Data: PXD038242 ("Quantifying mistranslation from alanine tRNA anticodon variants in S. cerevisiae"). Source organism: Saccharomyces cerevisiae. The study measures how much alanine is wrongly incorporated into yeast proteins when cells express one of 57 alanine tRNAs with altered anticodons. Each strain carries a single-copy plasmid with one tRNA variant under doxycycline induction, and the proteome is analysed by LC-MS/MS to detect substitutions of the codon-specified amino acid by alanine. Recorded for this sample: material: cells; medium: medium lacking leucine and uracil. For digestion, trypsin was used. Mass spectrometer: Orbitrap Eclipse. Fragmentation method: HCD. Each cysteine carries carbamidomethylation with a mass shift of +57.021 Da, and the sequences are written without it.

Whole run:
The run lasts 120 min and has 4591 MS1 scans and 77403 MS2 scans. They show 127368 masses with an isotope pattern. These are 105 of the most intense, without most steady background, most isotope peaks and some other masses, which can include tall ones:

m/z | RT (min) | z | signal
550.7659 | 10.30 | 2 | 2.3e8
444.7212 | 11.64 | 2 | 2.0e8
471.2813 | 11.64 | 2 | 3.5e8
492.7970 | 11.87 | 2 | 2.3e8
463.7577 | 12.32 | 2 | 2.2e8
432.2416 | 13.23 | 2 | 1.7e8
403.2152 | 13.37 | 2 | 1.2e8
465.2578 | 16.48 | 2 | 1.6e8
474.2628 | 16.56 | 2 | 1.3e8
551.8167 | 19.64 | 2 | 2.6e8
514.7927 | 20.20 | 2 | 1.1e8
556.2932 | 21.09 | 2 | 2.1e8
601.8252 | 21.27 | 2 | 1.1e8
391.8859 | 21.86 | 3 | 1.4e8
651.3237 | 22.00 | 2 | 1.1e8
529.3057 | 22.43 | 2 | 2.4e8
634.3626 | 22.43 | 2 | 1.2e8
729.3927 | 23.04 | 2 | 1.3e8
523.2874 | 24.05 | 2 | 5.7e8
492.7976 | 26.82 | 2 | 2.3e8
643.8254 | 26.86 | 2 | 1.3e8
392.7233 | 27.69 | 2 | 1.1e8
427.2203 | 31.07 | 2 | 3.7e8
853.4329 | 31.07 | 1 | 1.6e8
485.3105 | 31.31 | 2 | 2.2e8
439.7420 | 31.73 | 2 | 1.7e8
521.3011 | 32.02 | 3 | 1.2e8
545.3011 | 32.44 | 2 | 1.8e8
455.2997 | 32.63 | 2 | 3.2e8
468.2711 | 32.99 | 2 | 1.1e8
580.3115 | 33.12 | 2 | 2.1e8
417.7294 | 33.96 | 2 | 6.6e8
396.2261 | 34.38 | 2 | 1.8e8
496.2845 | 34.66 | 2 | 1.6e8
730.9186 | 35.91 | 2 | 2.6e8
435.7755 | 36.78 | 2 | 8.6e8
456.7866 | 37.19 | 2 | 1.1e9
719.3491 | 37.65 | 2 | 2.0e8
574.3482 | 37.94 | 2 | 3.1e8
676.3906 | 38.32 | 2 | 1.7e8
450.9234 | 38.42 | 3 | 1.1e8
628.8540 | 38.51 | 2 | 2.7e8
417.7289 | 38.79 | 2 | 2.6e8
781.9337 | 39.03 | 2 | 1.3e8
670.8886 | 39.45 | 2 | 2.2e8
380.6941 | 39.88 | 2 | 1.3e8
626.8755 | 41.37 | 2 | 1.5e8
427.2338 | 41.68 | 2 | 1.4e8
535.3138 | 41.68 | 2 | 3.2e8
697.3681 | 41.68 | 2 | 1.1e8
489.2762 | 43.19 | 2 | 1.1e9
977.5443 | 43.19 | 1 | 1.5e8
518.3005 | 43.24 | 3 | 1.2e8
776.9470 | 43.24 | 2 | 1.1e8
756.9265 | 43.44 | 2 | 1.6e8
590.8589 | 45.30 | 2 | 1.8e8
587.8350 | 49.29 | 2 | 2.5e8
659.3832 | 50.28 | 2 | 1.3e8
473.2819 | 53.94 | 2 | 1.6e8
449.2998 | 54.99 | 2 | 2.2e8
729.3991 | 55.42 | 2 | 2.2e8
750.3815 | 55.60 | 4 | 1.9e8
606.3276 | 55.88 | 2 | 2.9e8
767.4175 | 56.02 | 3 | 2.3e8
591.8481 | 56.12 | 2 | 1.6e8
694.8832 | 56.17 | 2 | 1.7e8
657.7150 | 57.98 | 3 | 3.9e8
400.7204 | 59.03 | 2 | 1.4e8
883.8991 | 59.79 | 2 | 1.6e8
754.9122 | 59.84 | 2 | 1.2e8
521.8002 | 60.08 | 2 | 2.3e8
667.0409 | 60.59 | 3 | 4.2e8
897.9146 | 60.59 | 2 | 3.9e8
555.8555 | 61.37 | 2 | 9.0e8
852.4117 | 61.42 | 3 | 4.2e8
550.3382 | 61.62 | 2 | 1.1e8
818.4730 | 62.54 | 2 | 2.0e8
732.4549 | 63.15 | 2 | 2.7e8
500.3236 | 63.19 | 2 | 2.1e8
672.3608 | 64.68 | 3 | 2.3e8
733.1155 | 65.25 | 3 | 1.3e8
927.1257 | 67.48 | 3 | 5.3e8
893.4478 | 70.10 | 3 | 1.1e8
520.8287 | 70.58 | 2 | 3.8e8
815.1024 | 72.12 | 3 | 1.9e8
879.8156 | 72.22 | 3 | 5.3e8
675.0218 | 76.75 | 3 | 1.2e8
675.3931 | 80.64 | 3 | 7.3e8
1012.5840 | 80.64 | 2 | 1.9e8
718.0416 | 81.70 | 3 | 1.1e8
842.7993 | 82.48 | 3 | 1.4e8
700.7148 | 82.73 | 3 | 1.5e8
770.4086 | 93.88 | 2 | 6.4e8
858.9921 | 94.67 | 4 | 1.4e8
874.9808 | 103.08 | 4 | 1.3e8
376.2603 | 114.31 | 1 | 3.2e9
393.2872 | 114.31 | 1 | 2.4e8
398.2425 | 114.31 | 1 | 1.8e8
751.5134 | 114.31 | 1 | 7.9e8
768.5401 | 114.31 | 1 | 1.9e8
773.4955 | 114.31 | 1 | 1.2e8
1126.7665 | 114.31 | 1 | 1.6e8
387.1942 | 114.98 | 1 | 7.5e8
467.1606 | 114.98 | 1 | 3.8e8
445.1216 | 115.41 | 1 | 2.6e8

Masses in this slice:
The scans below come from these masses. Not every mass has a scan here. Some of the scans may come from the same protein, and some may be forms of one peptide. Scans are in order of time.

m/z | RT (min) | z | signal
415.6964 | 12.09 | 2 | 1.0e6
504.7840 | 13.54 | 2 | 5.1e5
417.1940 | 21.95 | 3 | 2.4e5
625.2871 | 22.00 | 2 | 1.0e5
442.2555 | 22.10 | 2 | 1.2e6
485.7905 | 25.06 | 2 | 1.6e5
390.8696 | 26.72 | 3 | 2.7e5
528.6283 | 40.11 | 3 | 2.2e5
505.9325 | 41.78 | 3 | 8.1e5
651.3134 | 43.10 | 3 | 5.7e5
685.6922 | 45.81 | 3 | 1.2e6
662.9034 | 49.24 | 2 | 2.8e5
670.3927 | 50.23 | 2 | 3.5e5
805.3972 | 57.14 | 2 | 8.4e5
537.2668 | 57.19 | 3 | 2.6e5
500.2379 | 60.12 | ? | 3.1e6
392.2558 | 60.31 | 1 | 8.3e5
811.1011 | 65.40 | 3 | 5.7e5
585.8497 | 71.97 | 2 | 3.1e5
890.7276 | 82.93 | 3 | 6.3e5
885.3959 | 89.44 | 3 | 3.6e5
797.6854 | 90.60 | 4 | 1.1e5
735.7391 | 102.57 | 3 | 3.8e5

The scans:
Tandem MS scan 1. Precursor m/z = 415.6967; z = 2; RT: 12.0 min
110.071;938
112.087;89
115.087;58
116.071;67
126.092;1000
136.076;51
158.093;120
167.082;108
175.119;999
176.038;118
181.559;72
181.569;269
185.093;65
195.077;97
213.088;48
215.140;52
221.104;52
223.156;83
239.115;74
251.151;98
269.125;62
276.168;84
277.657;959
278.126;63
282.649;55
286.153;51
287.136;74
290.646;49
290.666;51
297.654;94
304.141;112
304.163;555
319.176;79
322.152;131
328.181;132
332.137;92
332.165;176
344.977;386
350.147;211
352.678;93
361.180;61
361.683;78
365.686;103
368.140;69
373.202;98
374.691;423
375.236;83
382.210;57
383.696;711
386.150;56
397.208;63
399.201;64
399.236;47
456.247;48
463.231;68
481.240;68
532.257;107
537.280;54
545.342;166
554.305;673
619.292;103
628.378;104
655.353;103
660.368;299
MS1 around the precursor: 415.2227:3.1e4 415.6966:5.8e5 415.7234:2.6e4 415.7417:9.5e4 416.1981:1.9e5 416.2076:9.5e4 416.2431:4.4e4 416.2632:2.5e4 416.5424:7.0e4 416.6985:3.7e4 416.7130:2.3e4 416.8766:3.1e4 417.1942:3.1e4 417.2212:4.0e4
Best hit: NPSPMER
Est. probability: 55%
From: Meiotic sister-chromatid recombination protein 6, mitochondrial (MSC6, Q08818), if the peptide is right
Peak identities: 112.087 R-NH3 immonium | 158.093 y1-NH3 | 175.119 y1 | 195.077 b2-NH3 | 286.153 y2-H2O | 287.136 y2-NH3 | 304.163 y2 | 532.257 y4 | 619.292 y5

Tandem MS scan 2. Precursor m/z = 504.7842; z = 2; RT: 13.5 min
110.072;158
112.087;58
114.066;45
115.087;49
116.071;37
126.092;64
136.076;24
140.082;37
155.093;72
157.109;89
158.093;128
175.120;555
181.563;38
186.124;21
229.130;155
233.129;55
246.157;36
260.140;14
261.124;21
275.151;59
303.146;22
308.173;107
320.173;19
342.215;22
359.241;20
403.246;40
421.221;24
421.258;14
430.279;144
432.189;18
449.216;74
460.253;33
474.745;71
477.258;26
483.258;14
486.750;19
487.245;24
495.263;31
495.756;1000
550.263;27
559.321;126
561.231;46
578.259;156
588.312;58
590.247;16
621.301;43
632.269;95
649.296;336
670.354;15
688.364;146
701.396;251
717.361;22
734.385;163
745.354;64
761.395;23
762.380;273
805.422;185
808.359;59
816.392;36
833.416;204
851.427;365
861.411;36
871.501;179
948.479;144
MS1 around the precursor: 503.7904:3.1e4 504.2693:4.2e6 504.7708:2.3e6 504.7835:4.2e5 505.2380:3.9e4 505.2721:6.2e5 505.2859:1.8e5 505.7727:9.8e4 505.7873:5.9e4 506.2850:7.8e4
Best hit: HK[+42.0106]LQGVER
Est. probability: 99%
From: tRNA (adenine(58)-N(1))-methyltransferase catalytic subunit TRM61 (GCD14, P46959)
Peak identities: 110.072 H immonium | 112.087 R-NH3 immonium | 126.092 K(ac)-NH3 immonium | 157.109 y1-H2O | 158.093 y1-NH3 | 175.120 y1 | 308.173 b2 | 403.246 b3-H2O | 421.258 b3 | 460.253 y4 | 588.312 y5 | 701.396 y6 | 871.501 y7
Likely co-fragmented peptide: RYEEAIAR, charge 2, m/z 504.27; its peaks: 246.157 y2 | 320.173 b2 | 359.241 y3 | 430.279 y4 | 449.216 b3 | 559.321 y5 | 578.259 b4 | 649.296 b5 | 688.364 y6 | 762.380 b6 | 833.416 b7 | 851.427 y7

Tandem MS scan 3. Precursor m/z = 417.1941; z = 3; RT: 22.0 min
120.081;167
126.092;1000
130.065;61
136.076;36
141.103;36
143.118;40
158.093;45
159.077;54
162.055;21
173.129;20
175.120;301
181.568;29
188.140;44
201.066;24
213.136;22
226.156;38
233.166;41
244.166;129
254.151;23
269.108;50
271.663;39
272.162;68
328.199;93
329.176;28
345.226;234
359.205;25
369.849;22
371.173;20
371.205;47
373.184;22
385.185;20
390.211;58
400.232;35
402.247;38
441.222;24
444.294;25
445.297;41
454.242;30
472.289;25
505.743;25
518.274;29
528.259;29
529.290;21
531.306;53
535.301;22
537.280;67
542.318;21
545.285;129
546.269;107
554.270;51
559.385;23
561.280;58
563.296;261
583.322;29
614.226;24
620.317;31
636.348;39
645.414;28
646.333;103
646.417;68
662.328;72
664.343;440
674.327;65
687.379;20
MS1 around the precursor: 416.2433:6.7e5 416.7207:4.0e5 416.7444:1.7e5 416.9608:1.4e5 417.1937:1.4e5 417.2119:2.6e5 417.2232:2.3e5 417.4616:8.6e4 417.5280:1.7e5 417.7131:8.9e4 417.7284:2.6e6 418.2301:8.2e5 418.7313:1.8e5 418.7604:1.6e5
Best hit: MHSEEVFNTR
Est. probability: 99%
From: tRNA (adenine(58)-N(1))-methyltransferase catalytic subunit TRM61 (GCD14, P46959)
Peak identities: 120.081 F immonium | 158.093 y1-NH3 | 175.120 y1 | 269.108 b2 | 373.184 y3-NH3 | 390.211 y3 | 537.280 y4 | 614.226 b5 | 636.348 y5

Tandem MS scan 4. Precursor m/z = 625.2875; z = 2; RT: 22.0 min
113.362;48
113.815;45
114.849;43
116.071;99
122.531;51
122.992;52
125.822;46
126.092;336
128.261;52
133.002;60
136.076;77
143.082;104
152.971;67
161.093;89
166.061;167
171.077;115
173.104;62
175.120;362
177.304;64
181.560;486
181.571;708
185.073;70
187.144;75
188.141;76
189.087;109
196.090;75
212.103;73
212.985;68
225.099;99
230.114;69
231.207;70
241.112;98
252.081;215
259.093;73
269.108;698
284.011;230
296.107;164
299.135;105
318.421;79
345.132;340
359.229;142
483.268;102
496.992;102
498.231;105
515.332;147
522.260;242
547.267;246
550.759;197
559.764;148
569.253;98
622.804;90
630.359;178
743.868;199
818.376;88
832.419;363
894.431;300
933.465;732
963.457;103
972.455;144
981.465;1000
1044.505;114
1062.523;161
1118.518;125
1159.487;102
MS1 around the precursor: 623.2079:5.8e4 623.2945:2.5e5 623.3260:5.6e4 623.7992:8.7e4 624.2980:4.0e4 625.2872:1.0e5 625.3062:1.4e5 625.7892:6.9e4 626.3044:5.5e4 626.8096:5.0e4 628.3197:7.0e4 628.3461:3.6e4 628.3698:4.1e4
Best hit: MHSEEVFNTR
Est. probability: 90%
From: tRNA (adenine(58)-N(1))-methyltransferase catalytic subunit TRM61 (GCD14, P46959)
Peak identities: 175.120 y1 | 241.112 a2 | 269.108 b2 | 550.759 y9-H2O^2 | 559.764 y9^2 | 894.431 y7 | 963.457 y8-H2O | 981.465 y8 | 1118.518 y9
Likely co-fragmented peptide: STQTSDDNIIR, charge 2, m/z 625.31; its peaks: 189.087 b2 | 515.332 y4 | 630.359 y5 | 832.419 y7 | 933.465 y8

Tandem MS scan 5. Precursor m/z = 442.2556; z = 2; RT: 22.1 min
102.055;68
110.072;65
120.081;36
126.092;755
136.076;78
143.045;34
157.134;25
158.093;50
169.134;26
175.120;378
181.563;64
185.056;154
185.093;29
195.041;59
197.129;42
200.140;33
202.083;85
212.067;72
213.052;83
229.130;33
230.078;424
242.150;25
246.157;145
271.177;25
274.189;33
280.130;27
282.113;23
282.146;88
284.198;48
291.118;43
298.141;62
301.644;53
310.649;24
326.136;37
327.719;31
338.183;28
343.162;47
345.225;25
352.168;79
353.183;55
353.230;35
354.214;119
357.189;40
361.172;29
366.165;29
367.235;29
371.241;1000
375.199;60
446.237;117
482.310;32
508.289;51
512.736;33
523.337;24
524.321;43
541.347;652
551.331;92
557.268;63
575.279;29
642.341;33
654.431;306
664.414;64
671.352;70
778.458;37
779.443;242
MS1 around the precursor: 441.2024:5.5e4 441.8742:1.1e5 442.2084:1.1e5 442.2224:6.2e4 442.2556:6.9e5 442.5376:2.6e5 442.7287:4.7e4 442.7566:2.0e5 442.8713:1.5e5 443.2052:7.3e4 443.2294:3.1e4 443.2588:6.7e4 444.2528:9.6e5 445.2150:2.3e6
Best hit: DNIK[+42.0106]PVR
Est. probability: 99%
From: tRNA (adenine(58)-N(1))-methyltransferase catalytic subunit TRM61 (GCD14, P46959)
Peak identities: 126.092 K(ac)-NH3 immonium | 158.093 y1-NH3 | 169.134 int. PV-CO | 175.120 y1 | 197.129 int. PV | 202.083 a2 | 212.067 b2-H2O | 213.052 b2-NH3 | 230.078 b2 | 271.177 y4^2 | 274.189 y2 | 284.198 int. IK[+42.0106] | 326.136 b3-NH3 | 327.719 y5^2 | 343.162 b3 | 353.230 y3-H2O | 354.214 y3-NH3 | 367.235 int. K[+42.0106]PV | 371.241 y3 | 523.337 y4-H2O | 524.321 y4-NH3 | 541.347 y4 | 654.431 y5

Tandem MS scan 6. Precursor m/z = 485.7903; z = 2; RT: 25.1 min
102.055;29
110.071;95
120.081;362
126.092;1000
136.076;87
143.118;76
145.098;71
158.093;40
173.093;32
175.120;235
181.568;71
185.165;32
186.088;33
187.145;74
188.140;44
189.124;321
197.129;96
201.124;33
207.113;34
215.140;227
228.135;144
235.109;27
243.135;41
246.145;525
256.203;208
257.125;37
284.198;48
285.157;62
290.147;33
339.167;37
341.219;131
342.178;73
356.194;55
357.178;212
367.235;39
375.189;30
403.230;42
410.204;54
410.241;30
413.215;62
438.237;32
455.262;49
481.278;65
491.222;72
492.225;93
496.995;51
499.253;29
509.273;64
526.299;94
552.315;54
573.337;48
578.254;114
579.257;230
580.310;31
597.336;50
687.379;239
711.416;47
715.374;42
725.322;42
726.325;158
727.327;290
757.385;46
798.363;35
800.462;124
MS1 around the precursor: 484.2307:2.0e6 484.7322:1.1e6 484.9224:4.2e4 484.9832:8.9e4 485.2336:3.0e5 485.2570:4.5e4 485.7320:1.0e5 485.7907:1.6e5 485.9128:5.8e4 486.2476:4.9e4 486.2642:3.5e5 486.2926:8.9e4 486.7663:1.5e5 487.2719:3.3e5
Best hit: K[+42.0106]LNK[+42.0106]IDR
Est. probability: 90%
From: Small ribosomal subunit protein uS13m (SWS2, P53937)
Peak identities: 126.092 K(ac)-NH3 immonium | 143.118 a1 | 158.093 y1-NH3 | 175.120 y1 | 256.203 a2 | 284.198 b2 | 290.147 y2 | 341.219 b5^2 | 403.230 y3 | 573.337 y4 | 687.379 y5 | 800.462 y6

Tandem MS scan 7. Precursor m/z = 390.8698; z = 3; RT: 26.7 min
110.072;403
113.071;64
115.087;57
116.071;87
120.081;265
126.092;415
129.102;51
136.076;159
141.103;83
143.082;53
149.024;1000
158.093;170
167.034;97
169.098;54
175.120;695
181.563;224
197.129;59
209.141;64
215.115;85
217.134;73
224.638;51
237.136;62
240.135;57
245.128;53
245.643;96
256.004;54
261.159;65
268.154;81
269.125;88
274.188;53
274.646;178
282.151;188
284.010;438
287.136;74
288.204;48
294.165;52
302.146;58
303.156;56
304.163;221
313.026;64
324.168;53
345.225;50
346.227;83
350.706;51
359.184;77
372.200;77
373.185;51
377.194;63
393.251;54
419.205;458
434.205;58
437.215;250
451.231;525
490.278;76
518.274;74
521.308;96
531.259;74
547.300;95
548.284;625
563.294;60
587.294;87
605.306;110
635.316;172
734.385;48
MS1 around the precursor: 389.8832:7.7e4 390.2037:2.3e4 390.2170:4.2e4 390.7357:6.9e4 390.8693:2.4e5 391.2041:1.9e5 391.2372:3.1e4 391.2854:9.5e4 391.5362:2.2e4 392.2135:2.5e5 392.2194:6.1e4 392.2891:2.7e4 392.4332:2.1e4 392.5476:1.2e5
Best hit: EK[+42.0106]HVSPFER
Est. probability: 98%
From: Meiotic sister-chromatid recombination protein 6, mitochondrial (MSC6, Q08818)
Peak identities: 110.072 H immonium | 120.081 F immonium | 126.092 K(ac)-NH3 immonium | 158.093 y1-NH3 | 175.120 y1 | 209.141 int. HV-CO | 217.134 int. PF-CO | 237.136 int. HV | 245.128 int. PF | 274.646 y4^2 | 287.136 y2-NH3 | 303.156 b5-H2O^2 | 304.163 y2 | 324.168 int. HVS | 359.184 y6-NH3^2 | 419.205 b3-H2O | 434.205 y3-NH3 | 437.215 b3 | 451.231 y3 | 518.274 b4-H2O | 531.259 y4-NH3 | 548.284 y4 | 605.306 b5-H2O | 635.316 y5 | 734.385 y6

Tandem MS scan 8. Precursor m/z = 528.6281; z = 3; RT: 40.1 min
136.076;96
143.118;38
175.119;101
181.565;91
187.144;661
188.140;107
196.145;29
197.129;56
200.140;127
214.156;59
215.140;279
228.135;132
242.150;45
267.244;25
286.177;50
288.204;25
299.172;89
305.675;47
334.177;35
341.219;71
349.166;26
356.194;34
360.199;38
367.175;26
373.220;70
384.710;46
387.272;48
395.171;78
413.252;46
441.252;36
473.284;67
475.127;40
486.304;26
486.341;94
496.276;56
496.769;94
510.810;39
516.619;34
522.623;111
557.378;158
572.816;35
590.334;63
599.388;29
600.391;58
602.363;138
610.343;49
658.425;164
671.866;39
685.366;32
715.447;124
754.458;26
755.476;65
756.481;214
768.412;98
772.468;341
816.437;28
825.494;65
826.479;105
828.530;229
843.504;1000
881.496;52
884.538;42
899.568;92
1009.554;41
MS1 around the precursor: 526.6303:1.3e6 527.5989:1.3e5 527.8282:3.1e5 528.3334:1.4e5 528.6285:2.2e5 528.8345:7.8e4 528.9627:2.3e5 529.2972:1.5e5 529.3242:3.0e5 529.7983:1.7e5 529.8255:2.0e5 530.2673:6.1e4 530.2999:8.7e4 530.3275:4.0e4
Best hit: QLYK[+42.0106]QLGTHLNAR
Est. probability: 99%
From: Meiotic sister-chromatid recombination protein 6, mitochondrial (MSC6, Q08818)
Peak identities: 136.076 Y immonium | 143.118 K(ac) immonium | 175.119 y1 | 214.156 a2 | 242.150 b2 | 305.675 y5^2 | 360.199 y3 | 384.710 y7^2 | 441.252 y8^2 | 473.284 y4 | 496.276 y9-H2O^2 | 496.769 y9-NH3^2 | 522.623 prec-H2O^3 | 590.334 y10^2 | 610.343 y5 | 671.866 y11^2 | 685.366 b5-H2O | 768.412 y7 | 881.496 y8 | 1009.554 y9

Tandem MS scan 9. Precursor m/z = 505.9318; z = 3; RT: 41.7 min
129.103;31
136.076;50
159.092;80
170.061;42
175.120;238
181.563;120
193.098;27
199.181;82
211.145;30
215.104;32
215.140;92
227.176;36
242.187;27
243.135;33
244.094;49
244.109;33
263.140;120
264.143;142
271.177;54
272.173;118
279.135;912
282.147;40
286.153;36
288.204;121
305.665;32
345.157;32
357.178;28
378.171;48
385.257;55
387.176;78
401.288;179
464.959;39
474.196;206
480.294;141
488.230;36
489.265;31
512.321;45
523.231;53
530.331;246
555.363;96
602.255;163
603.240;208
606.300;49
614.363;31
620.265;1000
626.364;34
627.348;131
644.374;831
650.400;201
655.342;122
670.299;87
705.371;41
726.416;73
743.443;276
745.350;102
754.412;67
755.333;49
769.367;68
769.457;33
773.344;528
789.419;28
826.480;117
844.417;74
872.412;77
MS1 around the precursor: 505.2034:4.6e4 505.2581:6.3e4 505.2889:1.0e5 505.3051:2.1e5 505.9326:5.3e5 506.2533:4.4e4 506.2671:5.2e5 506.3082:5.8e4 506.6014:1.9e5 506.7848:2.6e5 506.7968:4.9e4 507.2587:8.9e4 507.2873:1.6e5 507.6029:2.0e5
Best hit: SRDDEK[+42.0106]VNEILR
Est. probability: 99%
From: tRNA (adenine(58)-N(1))-methyltransferase catalytic subunit TRM61 (GCD14, P46959)
Peak identities: 175.120 y1 | 199.181 int. IL-CO | 215.140 int. EI-CO | 227.176 int. IL | 243.135 int. EI | 244.094 int. NE | 271.177 y2-NH3 | 288.204 y2 | 357.178 int. NEI | 378.171 b6-H2O^2 | 387.176 b6^2 | 401.288 y3 | 474.196 b4 | 512.321 y4-H2O | 530.331 y4 | 603.240 b5 | 626.364 y5-H2O | 627.348 y5-NH3 | 644.374 y5 | 726.416 y6-NH3 | 743.443 y6 | 745.350 a6 | 755.333 b6-H2O | 773.344 b6 | 844.417 a7 | 872.412 b7

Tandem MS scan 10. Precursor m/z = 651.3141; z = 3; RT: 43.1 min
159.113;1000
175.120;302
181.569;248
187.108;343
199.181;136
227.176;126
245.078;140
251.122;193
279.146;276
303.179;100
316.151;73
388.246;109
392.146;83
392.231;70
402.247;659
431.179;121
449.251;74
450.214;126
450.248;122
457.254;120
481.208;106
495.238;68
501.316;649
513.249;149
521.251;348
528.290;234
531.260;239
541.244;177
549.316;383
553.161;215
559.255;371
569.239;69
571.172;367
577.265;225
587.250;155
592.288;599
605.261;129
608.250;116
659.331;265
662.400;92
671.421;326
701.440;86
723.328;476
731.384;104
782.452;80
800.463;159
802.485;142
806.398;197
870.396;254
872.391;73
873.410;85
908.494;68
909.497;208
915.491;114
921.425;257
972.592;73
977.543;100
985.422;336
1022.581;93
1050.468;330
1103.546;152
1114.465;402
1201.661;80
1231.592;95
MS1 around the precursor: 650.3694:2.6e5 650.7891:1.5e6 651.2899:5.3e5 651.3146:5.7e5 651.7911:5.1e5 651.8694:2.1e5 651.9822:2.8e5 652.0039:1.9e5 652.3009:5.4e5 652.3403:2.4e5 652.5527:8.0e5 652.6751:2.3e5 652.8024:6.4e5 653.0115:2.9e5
Best hit: MFNNTIDSNDEK[+42.0106]VGK[+42.0106]R
Est. probability: 90%
From: tRNA (adenine(58)-N(1))-methyltransferase catalytic subunit TRM61 (GCD14, P46959)
Peak identities: 175.120 y1 | 251.122 a2 | 316.151 int. IDS | 402.247 y3 | 501.316 y4 | 608.250 b5 | 671.421 y5 | 782.452 y6-H2O | 800.463 y6 | 915.491 y7 | 1231.592 y10

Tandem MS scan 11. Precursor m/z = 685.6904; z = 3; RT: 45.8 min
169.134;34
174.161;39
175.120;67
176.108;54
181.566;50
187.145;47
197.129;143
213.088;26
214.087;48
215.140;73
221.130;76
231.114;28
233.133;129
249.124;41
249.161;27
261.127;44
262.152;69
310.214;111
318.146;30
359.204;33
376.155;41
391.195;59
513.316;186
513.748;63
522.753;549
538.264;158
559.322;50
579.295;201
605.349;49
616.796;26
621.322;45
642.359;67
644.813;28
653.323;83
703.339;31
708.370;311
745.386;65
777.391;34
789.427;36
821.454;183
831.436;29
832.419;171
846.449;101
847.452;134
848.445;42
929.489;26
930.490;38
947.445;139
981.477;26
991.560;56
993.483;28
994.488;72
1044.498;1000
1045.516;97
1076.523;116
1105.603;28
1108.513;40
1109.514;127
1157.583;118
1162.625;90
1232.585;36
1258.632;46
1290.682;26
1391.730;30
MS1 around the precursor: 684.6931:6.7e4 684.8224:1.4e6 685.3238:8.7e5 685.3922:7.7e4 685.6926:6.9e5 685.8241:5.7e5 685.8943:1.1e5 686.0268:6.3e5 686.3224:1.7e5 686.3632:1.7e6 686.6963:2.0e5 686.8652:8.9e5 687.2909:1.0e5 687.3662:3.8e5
Best hit: not identified

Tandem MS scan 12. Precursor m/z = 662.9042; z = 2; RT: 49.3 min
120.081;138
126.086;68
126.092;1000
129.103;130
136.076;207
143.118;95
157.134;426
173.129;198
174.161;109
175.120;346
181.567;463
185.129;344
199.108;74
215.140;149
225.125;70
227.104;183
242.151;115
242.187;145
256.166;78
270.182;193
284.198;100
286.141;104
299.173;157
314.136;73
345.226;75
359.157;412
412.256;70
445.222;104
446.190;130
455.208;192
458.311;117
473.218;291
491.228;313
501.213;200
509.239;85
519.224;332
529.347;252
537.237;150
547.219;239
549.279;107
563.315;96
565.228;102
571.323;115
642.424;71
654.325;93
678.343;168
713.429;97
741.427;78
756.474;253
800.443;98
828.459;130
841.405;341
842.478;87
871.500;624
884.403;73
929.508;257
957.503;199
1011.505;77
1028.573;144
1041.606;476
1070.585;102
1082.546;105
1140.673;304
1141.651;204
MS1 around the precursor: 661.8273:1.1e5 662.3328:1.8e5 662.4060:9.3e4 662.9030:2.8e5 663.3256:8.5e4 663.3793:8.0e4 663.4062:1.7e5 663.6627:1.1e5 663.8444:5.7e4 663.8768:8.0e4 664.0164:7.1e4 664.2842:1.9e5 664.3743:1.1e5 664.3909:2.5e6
Best hit: AIVK[+42.0106]DNIALK[+42.0106]R
Est. probability: 90%
From: Small ribosomal subunit protein uS13m (SWS2, P53937)
Peak identities: 126.092 K(ac)-NH3 immonium | 143.118 K(ac) immonium | 157.134 a2 | 175.120 y1 | 185.129 b2 | 284.198 b3 | 299.173 int. NIA | 345.226 y2 | 412.256 int. NIAL | 458.311 y3 | 529.347 y4 | 756.474 y6 | 871.500 y7 | 1041.606 y8 | 1140.673 y9

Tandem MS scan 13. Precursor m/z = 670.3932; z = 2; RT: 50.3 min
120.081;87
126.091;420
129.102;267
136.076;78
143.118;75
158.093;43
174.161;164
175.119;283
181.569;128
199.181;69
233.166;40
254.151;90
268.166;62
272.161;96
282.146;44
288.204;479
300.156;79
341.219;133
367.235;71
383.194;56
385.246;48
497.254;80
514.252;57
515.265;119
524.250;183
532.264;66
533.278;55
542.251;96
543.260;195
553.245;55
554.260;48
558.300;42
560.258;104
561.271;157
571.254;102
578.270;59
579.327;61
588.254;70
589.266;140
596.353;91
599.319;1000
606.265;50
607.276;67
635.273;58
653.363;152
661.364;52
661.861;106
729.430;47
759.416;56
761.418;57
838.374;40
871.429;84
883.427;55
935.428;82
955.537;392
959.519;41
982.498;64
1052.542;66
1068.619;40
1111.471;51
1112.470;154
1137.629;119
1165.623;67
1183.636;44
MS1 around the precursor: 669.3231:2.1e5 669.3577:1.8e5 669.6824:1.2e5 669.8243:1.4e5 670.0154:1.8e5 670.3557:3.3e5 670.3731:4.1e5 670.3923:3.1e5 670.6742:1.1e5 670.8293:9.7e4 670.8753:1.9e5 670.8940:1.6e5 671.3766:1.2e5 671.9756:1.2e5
Best hit: K[+42.0106]TIPVYPPVQR
Est. probability: 85%
From: Large ribosomal subunit protein bL19m (IMG1, P25626)
Peak identities: 126.091 K(ac)-NH3 immonium | 136.076 Y immonium | 143.118 a1 | 158.093 y1-NH3 | 175.119 y1 | 254.151 b2-H2O | 272.161 b2 | 367.235 b3-H2O | 385.246 b3 | 579.327 y5-NH3 | 596.353 y5 | 759.416 y6 | 955.537 y8 | 1068.619 y9

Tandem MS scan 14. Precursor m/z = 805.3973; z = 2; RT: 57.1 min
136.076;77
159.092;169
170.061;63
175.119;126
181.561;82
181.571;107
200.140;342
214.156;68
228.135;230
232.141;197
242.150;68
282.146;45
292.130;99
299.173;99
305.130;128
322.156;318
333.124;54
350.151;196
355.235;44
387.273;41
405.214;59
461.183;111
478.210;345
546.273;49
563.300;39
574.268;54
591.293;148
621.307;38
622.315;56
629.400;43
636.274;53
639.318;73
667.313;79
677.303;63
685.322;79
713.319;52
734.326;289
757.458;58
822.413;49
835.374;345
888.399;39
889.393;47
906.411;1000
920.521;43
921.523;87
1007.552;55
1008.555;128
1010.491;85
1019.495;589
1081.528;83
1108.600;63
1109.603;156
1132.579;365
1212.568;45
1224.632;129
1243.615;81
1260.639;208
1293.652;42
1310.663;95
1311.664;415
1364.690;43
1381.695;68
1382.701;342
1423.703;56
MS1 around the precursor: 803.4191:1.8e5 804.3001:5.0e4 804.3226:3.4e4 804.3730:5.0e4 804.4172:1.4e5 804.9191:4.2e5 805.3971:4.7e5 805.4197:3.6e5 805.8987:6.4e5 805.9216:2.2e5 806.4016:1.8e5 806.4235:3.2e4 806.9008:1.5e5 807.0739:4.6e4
Best hit: WYQLIATGCK[+42.0106]DGR
Est. probability: 99%
From: Nucleoporin SEH1 (SEH1, P53011)
Peak identities: 136.076 Y immonium | 159.092 W immonium | 175.119 y1 | 214.156 int. QL-CO | 232.141 y2 | 242.150 int. QL | 292.130 int. YQ | 322.156 a2 | 350.151 b2 | 355.235 int. QLI | 405.214 int. YQL | 461.183 b3-NH3 | 478.210 b3 | 563.300 a4 | 574.268 b4-NH3 | 591.293 b4 | 622.315 y11-NH3^2 | 677.303 y5 | 734.326 y6 | 835.374 y7 | 888.399 y8-H2O | 889.393 y8-NH3 | 906.411 y8 | 1019.495 y9 | 1132.579 y10 | 1243.615 y11-NH3 | 1260.639 y11 | 1423.703 y12

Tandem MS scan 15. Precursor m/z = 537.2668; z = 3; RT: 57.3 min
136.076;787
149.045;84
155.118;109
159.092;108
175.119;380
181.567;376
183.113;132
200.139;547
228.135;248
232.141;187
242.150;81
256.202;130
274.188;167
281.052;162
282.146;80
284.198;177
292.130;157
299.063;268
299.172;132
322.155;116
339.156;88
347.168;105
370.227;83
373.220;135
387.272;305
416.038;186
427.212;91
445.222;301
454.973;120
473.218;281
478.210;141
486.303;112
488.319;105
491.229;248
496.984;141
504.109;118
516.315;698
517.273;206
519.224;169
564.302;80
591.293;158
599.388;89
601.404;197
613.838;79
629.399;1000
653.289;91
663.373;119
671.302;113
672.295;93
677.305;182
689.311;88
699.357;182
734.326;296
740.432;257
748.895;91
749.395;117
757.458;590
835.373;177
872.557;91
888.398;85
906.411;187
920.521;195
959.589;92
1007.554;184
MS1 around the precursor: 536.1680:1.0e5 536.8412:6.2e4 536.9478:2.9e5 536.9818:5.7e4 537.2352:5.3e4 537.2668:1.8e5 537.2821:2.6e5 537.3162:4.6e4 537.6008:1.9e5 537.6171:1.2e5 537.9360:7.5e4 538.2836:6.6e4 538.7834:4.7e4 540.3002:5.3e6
The same neutral mass as scan 14, at another charge and at about the same time. Shared peaks include scan 14's b3, b4, y1, y2, y5, y6, y7 and y8.
Best hit: WYQLIATGCK[+42.0106]DGR
Est. probability: 99%
From: Nucleoporin SEH1 (SEH1, P53011)
Peak identities: 136.076 Y immonium | 159.092 W immonium | 175.119 y1 | 232.141 y2 | 322.155 a2 | 339.156 y5^2 | 347.168 y3 | 478.210 b3 | 517.273 y4 | 591.293 b4 | 677.305 y5 | 734.326 y6 | 835.373 y7 | 888.398 y8-H2O | 906.411 y8

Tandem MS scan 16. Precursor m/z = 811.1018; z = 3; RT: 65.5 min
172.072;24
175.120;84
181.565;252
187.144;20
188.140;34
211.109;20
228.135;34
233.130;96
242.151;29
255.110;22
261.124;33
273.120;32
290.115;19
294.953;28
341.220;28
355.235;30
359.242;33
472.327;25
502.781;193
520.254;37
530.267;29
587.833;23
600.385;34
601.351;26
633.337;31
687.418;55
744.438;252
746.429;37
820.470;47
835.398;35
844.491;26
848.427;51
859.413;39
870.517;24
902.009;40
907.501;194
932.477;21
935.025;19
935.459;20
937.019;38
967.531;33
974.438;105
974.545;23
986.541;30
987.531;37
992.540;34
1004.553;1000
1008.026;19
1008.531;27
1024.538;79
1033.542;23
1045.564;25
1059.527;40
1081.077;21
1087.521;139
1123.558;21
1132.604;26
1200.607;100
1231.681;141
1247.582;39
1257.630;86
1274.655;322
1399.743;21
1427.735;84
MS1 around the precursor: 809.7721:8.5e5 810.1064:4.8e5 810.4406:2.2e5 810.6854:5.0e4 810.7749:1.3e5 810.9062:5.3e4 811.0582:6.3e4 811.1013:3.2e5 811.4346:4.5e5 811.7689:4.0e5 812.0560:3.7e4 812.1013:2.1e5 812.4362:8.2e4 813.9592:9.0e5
Best hit: YGSFPHK[+42.0106]DIIGK[+42.0106]PYGSQIAIR
Est. probability: 90%
From: tRNA (adenine(58)-N(1))-methyltransferase catalytic subunit TRM61 (GCD14, P46959)
Peak identities: 175.120 y1 | 228.135 int. GK[+42.0106] | 233.130 int. PY-CO | 242.151 int. QI | 255.110 int. GSQ-H2O | 261.124 int. PY | 273.120 int. GSQ | 290.115 b3-H2O | 341.220 int. IGK[+42.0106] | 359.242 y3 | 472.327 y4 | 502.781 y9^2 | 520.254 int. PHK[+42.0106]D | 587.833 y10^2 | 600.385 y5 | 633.337 int. PHK[+42.0106]DI | 687.418 y6 | 744.438 y7 | 859.413 b7 | 907.501 y8 | 974.438 b8 | 986.541 y9-H2O | 987.531 y9-NH3 | 1004.553 y9 | 1059.527 a9 | 1087.521 b9 | 1200.607 b10 | 1231.681 y11 | 1257.630 b11 | 1399.743 a12 | 1427.735 b12

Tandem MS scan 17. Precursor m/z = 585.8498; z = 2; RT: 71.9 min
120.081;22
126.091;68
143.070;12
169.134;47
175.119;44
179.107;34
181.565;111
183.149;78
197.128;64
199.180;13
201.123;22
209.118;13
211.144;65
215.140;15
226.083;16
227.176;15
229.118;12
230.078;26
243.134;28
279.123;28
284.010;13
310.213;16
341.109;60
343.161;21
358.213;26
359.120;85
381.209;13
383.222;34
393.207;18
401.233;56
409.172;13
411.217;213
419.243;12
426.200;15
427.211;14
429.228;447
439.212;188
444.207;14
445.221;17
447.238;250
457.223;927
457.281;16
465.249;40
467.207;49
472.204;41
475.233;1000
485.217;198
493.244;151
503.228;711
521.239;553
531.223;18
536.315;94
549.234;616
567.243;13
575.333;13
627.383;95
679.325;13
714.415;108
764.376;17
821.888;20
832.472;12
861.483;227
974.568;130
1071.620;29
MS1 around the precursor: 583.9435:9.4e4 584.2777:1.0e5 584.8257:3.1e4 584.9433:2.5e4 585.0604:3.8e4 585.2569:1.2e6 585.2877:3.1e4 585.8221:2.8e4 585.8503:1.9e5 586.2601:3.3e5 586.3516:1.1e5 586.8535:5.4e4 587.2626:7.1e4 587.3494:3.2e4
Best hit: VPLFSPLIER
Est. probability: 90%
From: Large ribosomal subunit protein bL19m (IMG1, P25626)
Peak identities: 120.081 F immonium | 169.134 a2 | 175.119 y1 | 197.128 b2 | 310.213 b3 | 457.281 b4 | 536.315 y9^2 | 627.383 y5 | 714.415 y6 | 861.483 y7 | 974.568 y8 | 1071.620 y9

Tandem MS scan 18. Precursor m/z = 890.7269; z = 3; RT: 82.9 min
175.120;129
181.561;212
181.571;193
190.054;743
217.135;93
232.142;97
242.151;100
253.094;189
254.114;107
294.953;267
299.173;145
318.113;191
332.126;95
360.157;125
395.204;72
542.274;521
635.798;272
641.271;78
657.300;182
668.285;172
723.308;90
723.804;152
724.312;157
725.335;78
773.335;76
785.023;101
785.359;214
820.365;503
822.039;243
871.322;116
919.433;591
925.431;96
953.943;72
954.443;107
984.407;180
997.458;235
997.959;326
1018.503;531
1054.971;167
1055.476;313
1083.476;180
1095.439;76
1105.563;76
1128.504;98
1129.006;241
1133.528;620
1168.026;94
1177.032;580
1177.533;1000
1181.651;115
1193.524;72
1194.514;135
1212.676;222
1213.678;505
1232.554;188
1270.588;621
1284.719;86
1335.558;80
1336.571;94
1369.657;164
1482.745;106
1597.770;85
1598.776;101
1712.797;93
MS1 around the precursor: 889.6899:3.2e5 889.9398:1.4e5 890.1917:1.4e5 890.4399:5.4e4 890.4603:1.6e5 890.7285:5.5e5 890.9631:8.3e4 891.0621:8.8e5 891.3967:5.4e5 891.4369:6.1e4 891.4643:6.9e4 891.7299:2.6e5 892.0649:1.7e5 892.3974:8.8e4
Best hit: [+42.0106]-M[+15.9949]QPFDSGHDDLVHDVVYDFYGR
Est. probability: 99%
From: Nucleoporin SEH1 (SEH1, P53011)
Peak identities: 175.120 y1 | 190.054 b1 | 232.142 y2 | 253.094 int. HD | 254.114 b2-CH4SO | 318.113 b2 | 360.157 int. PFD | 395.204 y3 | 542.274 y4 | 635.798 y10^2 | 641.271 int. PFDSGH | 657.300 y5 | 785.023 y20^3 | 785.359 y20^3 M+1 | 820.365 y6 | 919.433 y7 | 925.431 y15^2 | 953.943 y16^2 | 954.443 y16^2 M+1 | 997.458 y17^2 | 997.959 y17^2 M+1 | 1018.503 y8 | 1054.971 y18^2 | 1055.476 y18^2 M+1 | 1128.504 y19^2 | 1129.006 y19^2 M+1 | 1133.528 y9 | 1168.026 y20-H2O^2 | 1177.032 y20^2 | 1177.533 y20^2 M+1 | 1232.554 y21-NH3^2 | 1270.588 y10 | 1369.657 y11 | 1482.745 y12 | 1597.770 y13 | 1598.776 y13 M+1 | 1712.797 y14

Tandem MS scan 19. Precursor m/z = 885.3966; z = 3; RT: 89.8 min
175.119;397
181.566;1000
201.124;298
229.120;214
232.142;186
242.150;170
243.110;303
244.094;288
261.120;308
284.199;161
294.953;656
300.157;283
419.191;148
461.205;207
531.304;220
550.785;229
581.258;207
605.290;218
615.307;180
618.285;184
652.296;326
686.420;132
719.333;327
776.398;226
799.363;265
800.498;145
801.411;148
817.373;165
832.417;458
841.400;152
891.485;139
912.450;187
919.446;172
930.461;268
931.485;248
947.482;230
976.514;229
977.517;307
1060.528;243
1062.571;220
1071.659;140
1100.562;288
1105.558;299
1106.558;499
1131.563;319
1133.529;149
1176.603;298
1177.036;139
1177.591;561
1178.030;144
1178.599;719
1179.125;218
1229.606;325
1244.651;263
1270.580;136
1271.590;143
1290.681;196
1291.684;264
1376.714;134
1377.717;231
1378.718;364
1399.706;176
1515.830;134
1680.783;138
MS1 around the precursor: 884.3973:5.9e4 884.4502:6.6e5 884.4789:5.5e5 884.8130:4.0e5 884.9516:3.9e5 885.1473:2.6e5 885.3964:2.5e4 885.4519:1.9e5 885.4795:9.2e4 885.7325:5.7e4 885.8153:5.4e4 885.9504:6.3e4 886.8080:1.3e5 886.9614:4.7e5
Relative to scan 18, this peptide measures about 15.99 Da lighter. Recurring here: that scan's y1, y2, y9, y10 and y20^2.
Best hit: [+42.0106]-MQPFDSGHDDLVHDVVYDFYGR
Est. probability: 90%
From: Nucleoporin SEH1 (SEH1, P53011)
Peak identities: 175.119 y1 | 232.142 y2 | 1133.529 y9 | 1177.036 y20^2 | 1270.580 y10 | 1271.590 y10 M+1

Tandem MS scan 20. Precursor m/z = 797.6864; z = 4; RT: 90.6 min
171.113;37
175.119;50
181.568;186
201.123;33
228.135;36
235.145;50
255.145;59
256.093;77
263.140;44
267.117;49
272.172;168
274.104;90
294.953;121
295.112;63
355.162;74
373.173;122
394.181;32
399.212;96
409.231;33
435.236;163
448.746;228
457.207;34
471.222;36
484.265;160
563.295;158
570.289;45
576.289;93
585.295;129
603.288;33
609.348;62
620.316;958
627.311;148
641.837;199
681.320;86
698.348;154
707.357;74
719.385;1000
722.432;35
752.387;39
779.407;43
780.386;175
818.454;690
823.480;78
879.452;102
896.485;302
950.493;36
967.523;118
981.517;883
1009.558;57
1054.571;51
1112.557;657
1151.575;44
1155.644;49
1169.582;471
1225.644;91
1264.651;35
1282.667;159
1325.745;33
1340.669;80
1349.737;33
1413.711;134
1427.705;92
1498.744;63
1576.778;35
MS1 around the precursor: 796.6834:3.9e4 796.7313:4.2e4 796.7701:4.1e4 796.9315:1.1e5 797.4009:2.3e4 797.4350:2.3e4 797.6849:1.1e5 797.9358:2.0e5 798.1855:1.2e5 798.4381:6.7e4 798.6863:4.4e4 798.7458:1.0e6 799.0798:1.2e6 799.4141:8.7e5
Best hit: TK[+42.0106]GSNK[+42.0106]FAFVHVLQPTPELWTLSLPHR
Est. probability: 30%
From: tRNA (adenine(58)-N(1))-methyltransferase catalytic subunit TRM61 (GCD14, P46959), if the peptide is right
Peak identities: 175.119 y1 | 409.231 y3 | 609.348 y5 | 722.432 y6 | 823.480 y7 | 1009.558 y8

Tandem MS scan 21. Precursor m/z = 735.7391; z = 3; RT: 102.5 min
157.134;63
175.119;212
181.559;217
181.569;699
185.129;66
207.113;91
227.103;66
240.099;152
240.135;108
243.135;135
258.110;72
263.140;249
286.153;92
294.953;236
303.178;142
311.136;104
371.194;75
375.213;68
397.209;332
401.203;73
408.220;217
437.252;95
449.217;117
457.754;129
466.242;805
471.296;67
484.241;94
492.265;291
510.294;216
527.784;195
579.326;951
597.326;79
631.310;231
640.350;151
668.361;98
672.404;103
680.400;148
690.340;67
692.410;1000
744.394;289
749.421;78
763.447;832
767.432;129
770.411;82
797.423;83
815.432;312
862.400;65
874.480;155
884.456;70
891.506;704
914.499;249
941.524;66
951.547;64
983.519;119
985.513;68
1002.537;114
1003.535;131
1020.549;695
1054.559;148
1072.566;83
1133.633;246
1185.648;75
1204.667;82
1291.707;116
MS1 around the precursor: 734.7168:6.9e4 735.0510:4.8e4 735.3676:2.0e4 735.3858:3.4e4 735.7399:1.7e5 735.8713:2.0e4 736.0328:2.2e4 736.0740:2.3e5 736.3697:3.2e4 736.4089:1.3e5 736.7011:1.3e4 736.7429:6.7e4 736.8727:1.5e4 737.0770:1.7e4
Best hit: FSPEK[+42.0106]LAVSALEQAIIYQR
Est. probability: 98%
From: Nucleoporin SEH1 (SEH1, P53011)
Peak identities: 157.134 int. LA-CO | 175.119 y1 | 185.129 int. LA | 207.113 a2 | 227.103 int. PE | 240.099 int. EQ-H2O | 243.135 int. LE | 258.110 int. EQ | 286.153 y2-NH3 | 303.178 y2 | 371.194 int. LEQ | 397.209 int. PEK[+42.0106] | 401.203 int. SALE | 408.220 b7^2 | 449.217 y3-NH3 | 457.754 b8^2 | 466.242 y3 | 484.241 int. SPEK[+42.0106] | 492.265 b9-H2O^2 | 510.294 int. PEK[+42.0106]L | 527.784 b10-H2O^2 | 579.326 y4 | 631.310 b5 | 680.400 int. PEK[+42.0106]LAV | 692.410 y5 | 744.394 b6 | 763.447 y6 | 797.423 b7-H2O | 815.432 b7 | 874.480 y7-NH3 | 891.506 y7 | 914.499 b8 | 983.519 b9-H2O | 1002.537 y8-H2O | 1003.535 y8-H2O M+1 | 1020.549 y8 | 1054.559 b10-H2O | 1072.566 b10 | 1133.633 y9 | 1185.648 b11 | 1204.667 y10 | 1291.707 y11

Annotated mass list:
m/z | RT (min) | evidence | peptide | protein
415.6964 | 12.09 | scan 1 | NPSPMER (uncertain) | MSC6, if the peptide is right
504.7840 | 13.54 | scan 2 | HK[+42.0106]LQGVER | GCD14
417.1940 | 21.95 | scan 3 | MHSEEVFNTR | GCD14
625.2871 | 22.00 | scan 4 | MHSEEVFNTR | GCD14
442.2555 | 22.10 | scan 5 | DNIK[+42.0106]PVR | GCD14
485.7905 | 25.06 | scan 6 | K[+42.0106]LNK[+42.0106]IDR | SWS2
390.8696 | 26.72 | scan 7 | EK[+42.0106]HVSPFER | MSC6
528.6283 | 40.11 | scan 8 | QLYK[+42.0106]QLGTHLNAR | MSC6
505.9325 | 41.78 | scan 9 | SRDDEK[+42.0106]VNEILR | GCD14
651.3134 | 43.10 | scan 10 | MFNNTIDSNDEK[+42.0106]VGK[+42.0106]R | GCD14
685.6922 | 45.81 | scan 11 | no label | -
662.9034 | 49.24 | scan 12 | AIVK[+42.0106]DNIALK[+42.0106]R | SWS2
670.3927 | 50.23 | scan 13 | K[+42.0106]TIPVYPPVQR | IMG1
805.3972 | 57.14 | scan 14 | WYQLIATGCK[+42.0106]DGR | SEH1
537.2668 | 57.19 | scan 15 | WYQLIATGCK[+42.0106]DGR | SEH1
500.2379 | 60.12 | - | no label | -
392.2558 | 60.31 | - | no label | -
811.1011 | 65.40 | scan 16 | YGSFPHK[+42.0106]DIIGK[+42.0106]PYGSQIAIR | GCD14
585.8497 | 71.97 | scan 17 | VPLFSPLIER | IMG1
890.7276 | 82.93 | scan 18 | [+42.0106]-M[+15.9949]QPFDSGHDDLVHDVVYDFYGR | SEH1
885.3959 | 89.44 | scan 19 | [+42.0106]-MQPFDSGHDDLVHDVVYDFYGR | SEH1
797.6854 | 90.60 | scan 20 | TK[+42.0106]GSNK[+42.0106]FAFVHVLQPTPELWTLSLPHR (only a guess) | GCD14, if the peptide is right
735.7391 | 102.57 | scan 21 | FSPEK[+42.0106]LAVSALEQAIIYQR | SEH1

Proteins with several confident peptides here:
- Scans 2, 3, 4, 5, 9, 10 and 16: 6 peptides of tRNA (adenine(58)-N(1))-methyltransferase catalytic subunit TRM61 (GCD14, P46959). These scans cover residues 26-63, 284-291, 295-310 and 368-379 of its 383 residues. Scan 20 may belong here too.
- Scans 6 and 12: 2 peptides of Small ribosomal subunit protein uS13m (SWS2, P53937). These scans cover residues 73-83 and 113-119 of its 143 residues.
- Scans 7 and 8: 2 peptides of Meiotic sister-chromatid recombination protein 6, mitochondrial (MSC6, Q08818). These scans cover residues 48-56 and 534-546 of its 692 residues. Scan 1 may belong here too.
- Scans 13 and 17: 2 peptides of Large ribosomal subunit protein bL19m (IMG1, P25626). These scans cover residues 24-34 and 123-132 of its 169 residues.
- Scans 14, 15, 18, 19 and 21: 3 peptides of Nucleoporin SEH1 (SEH1, P53011). These scans cover residues 1-22, 178-196 and 227-239 of its 349 residues.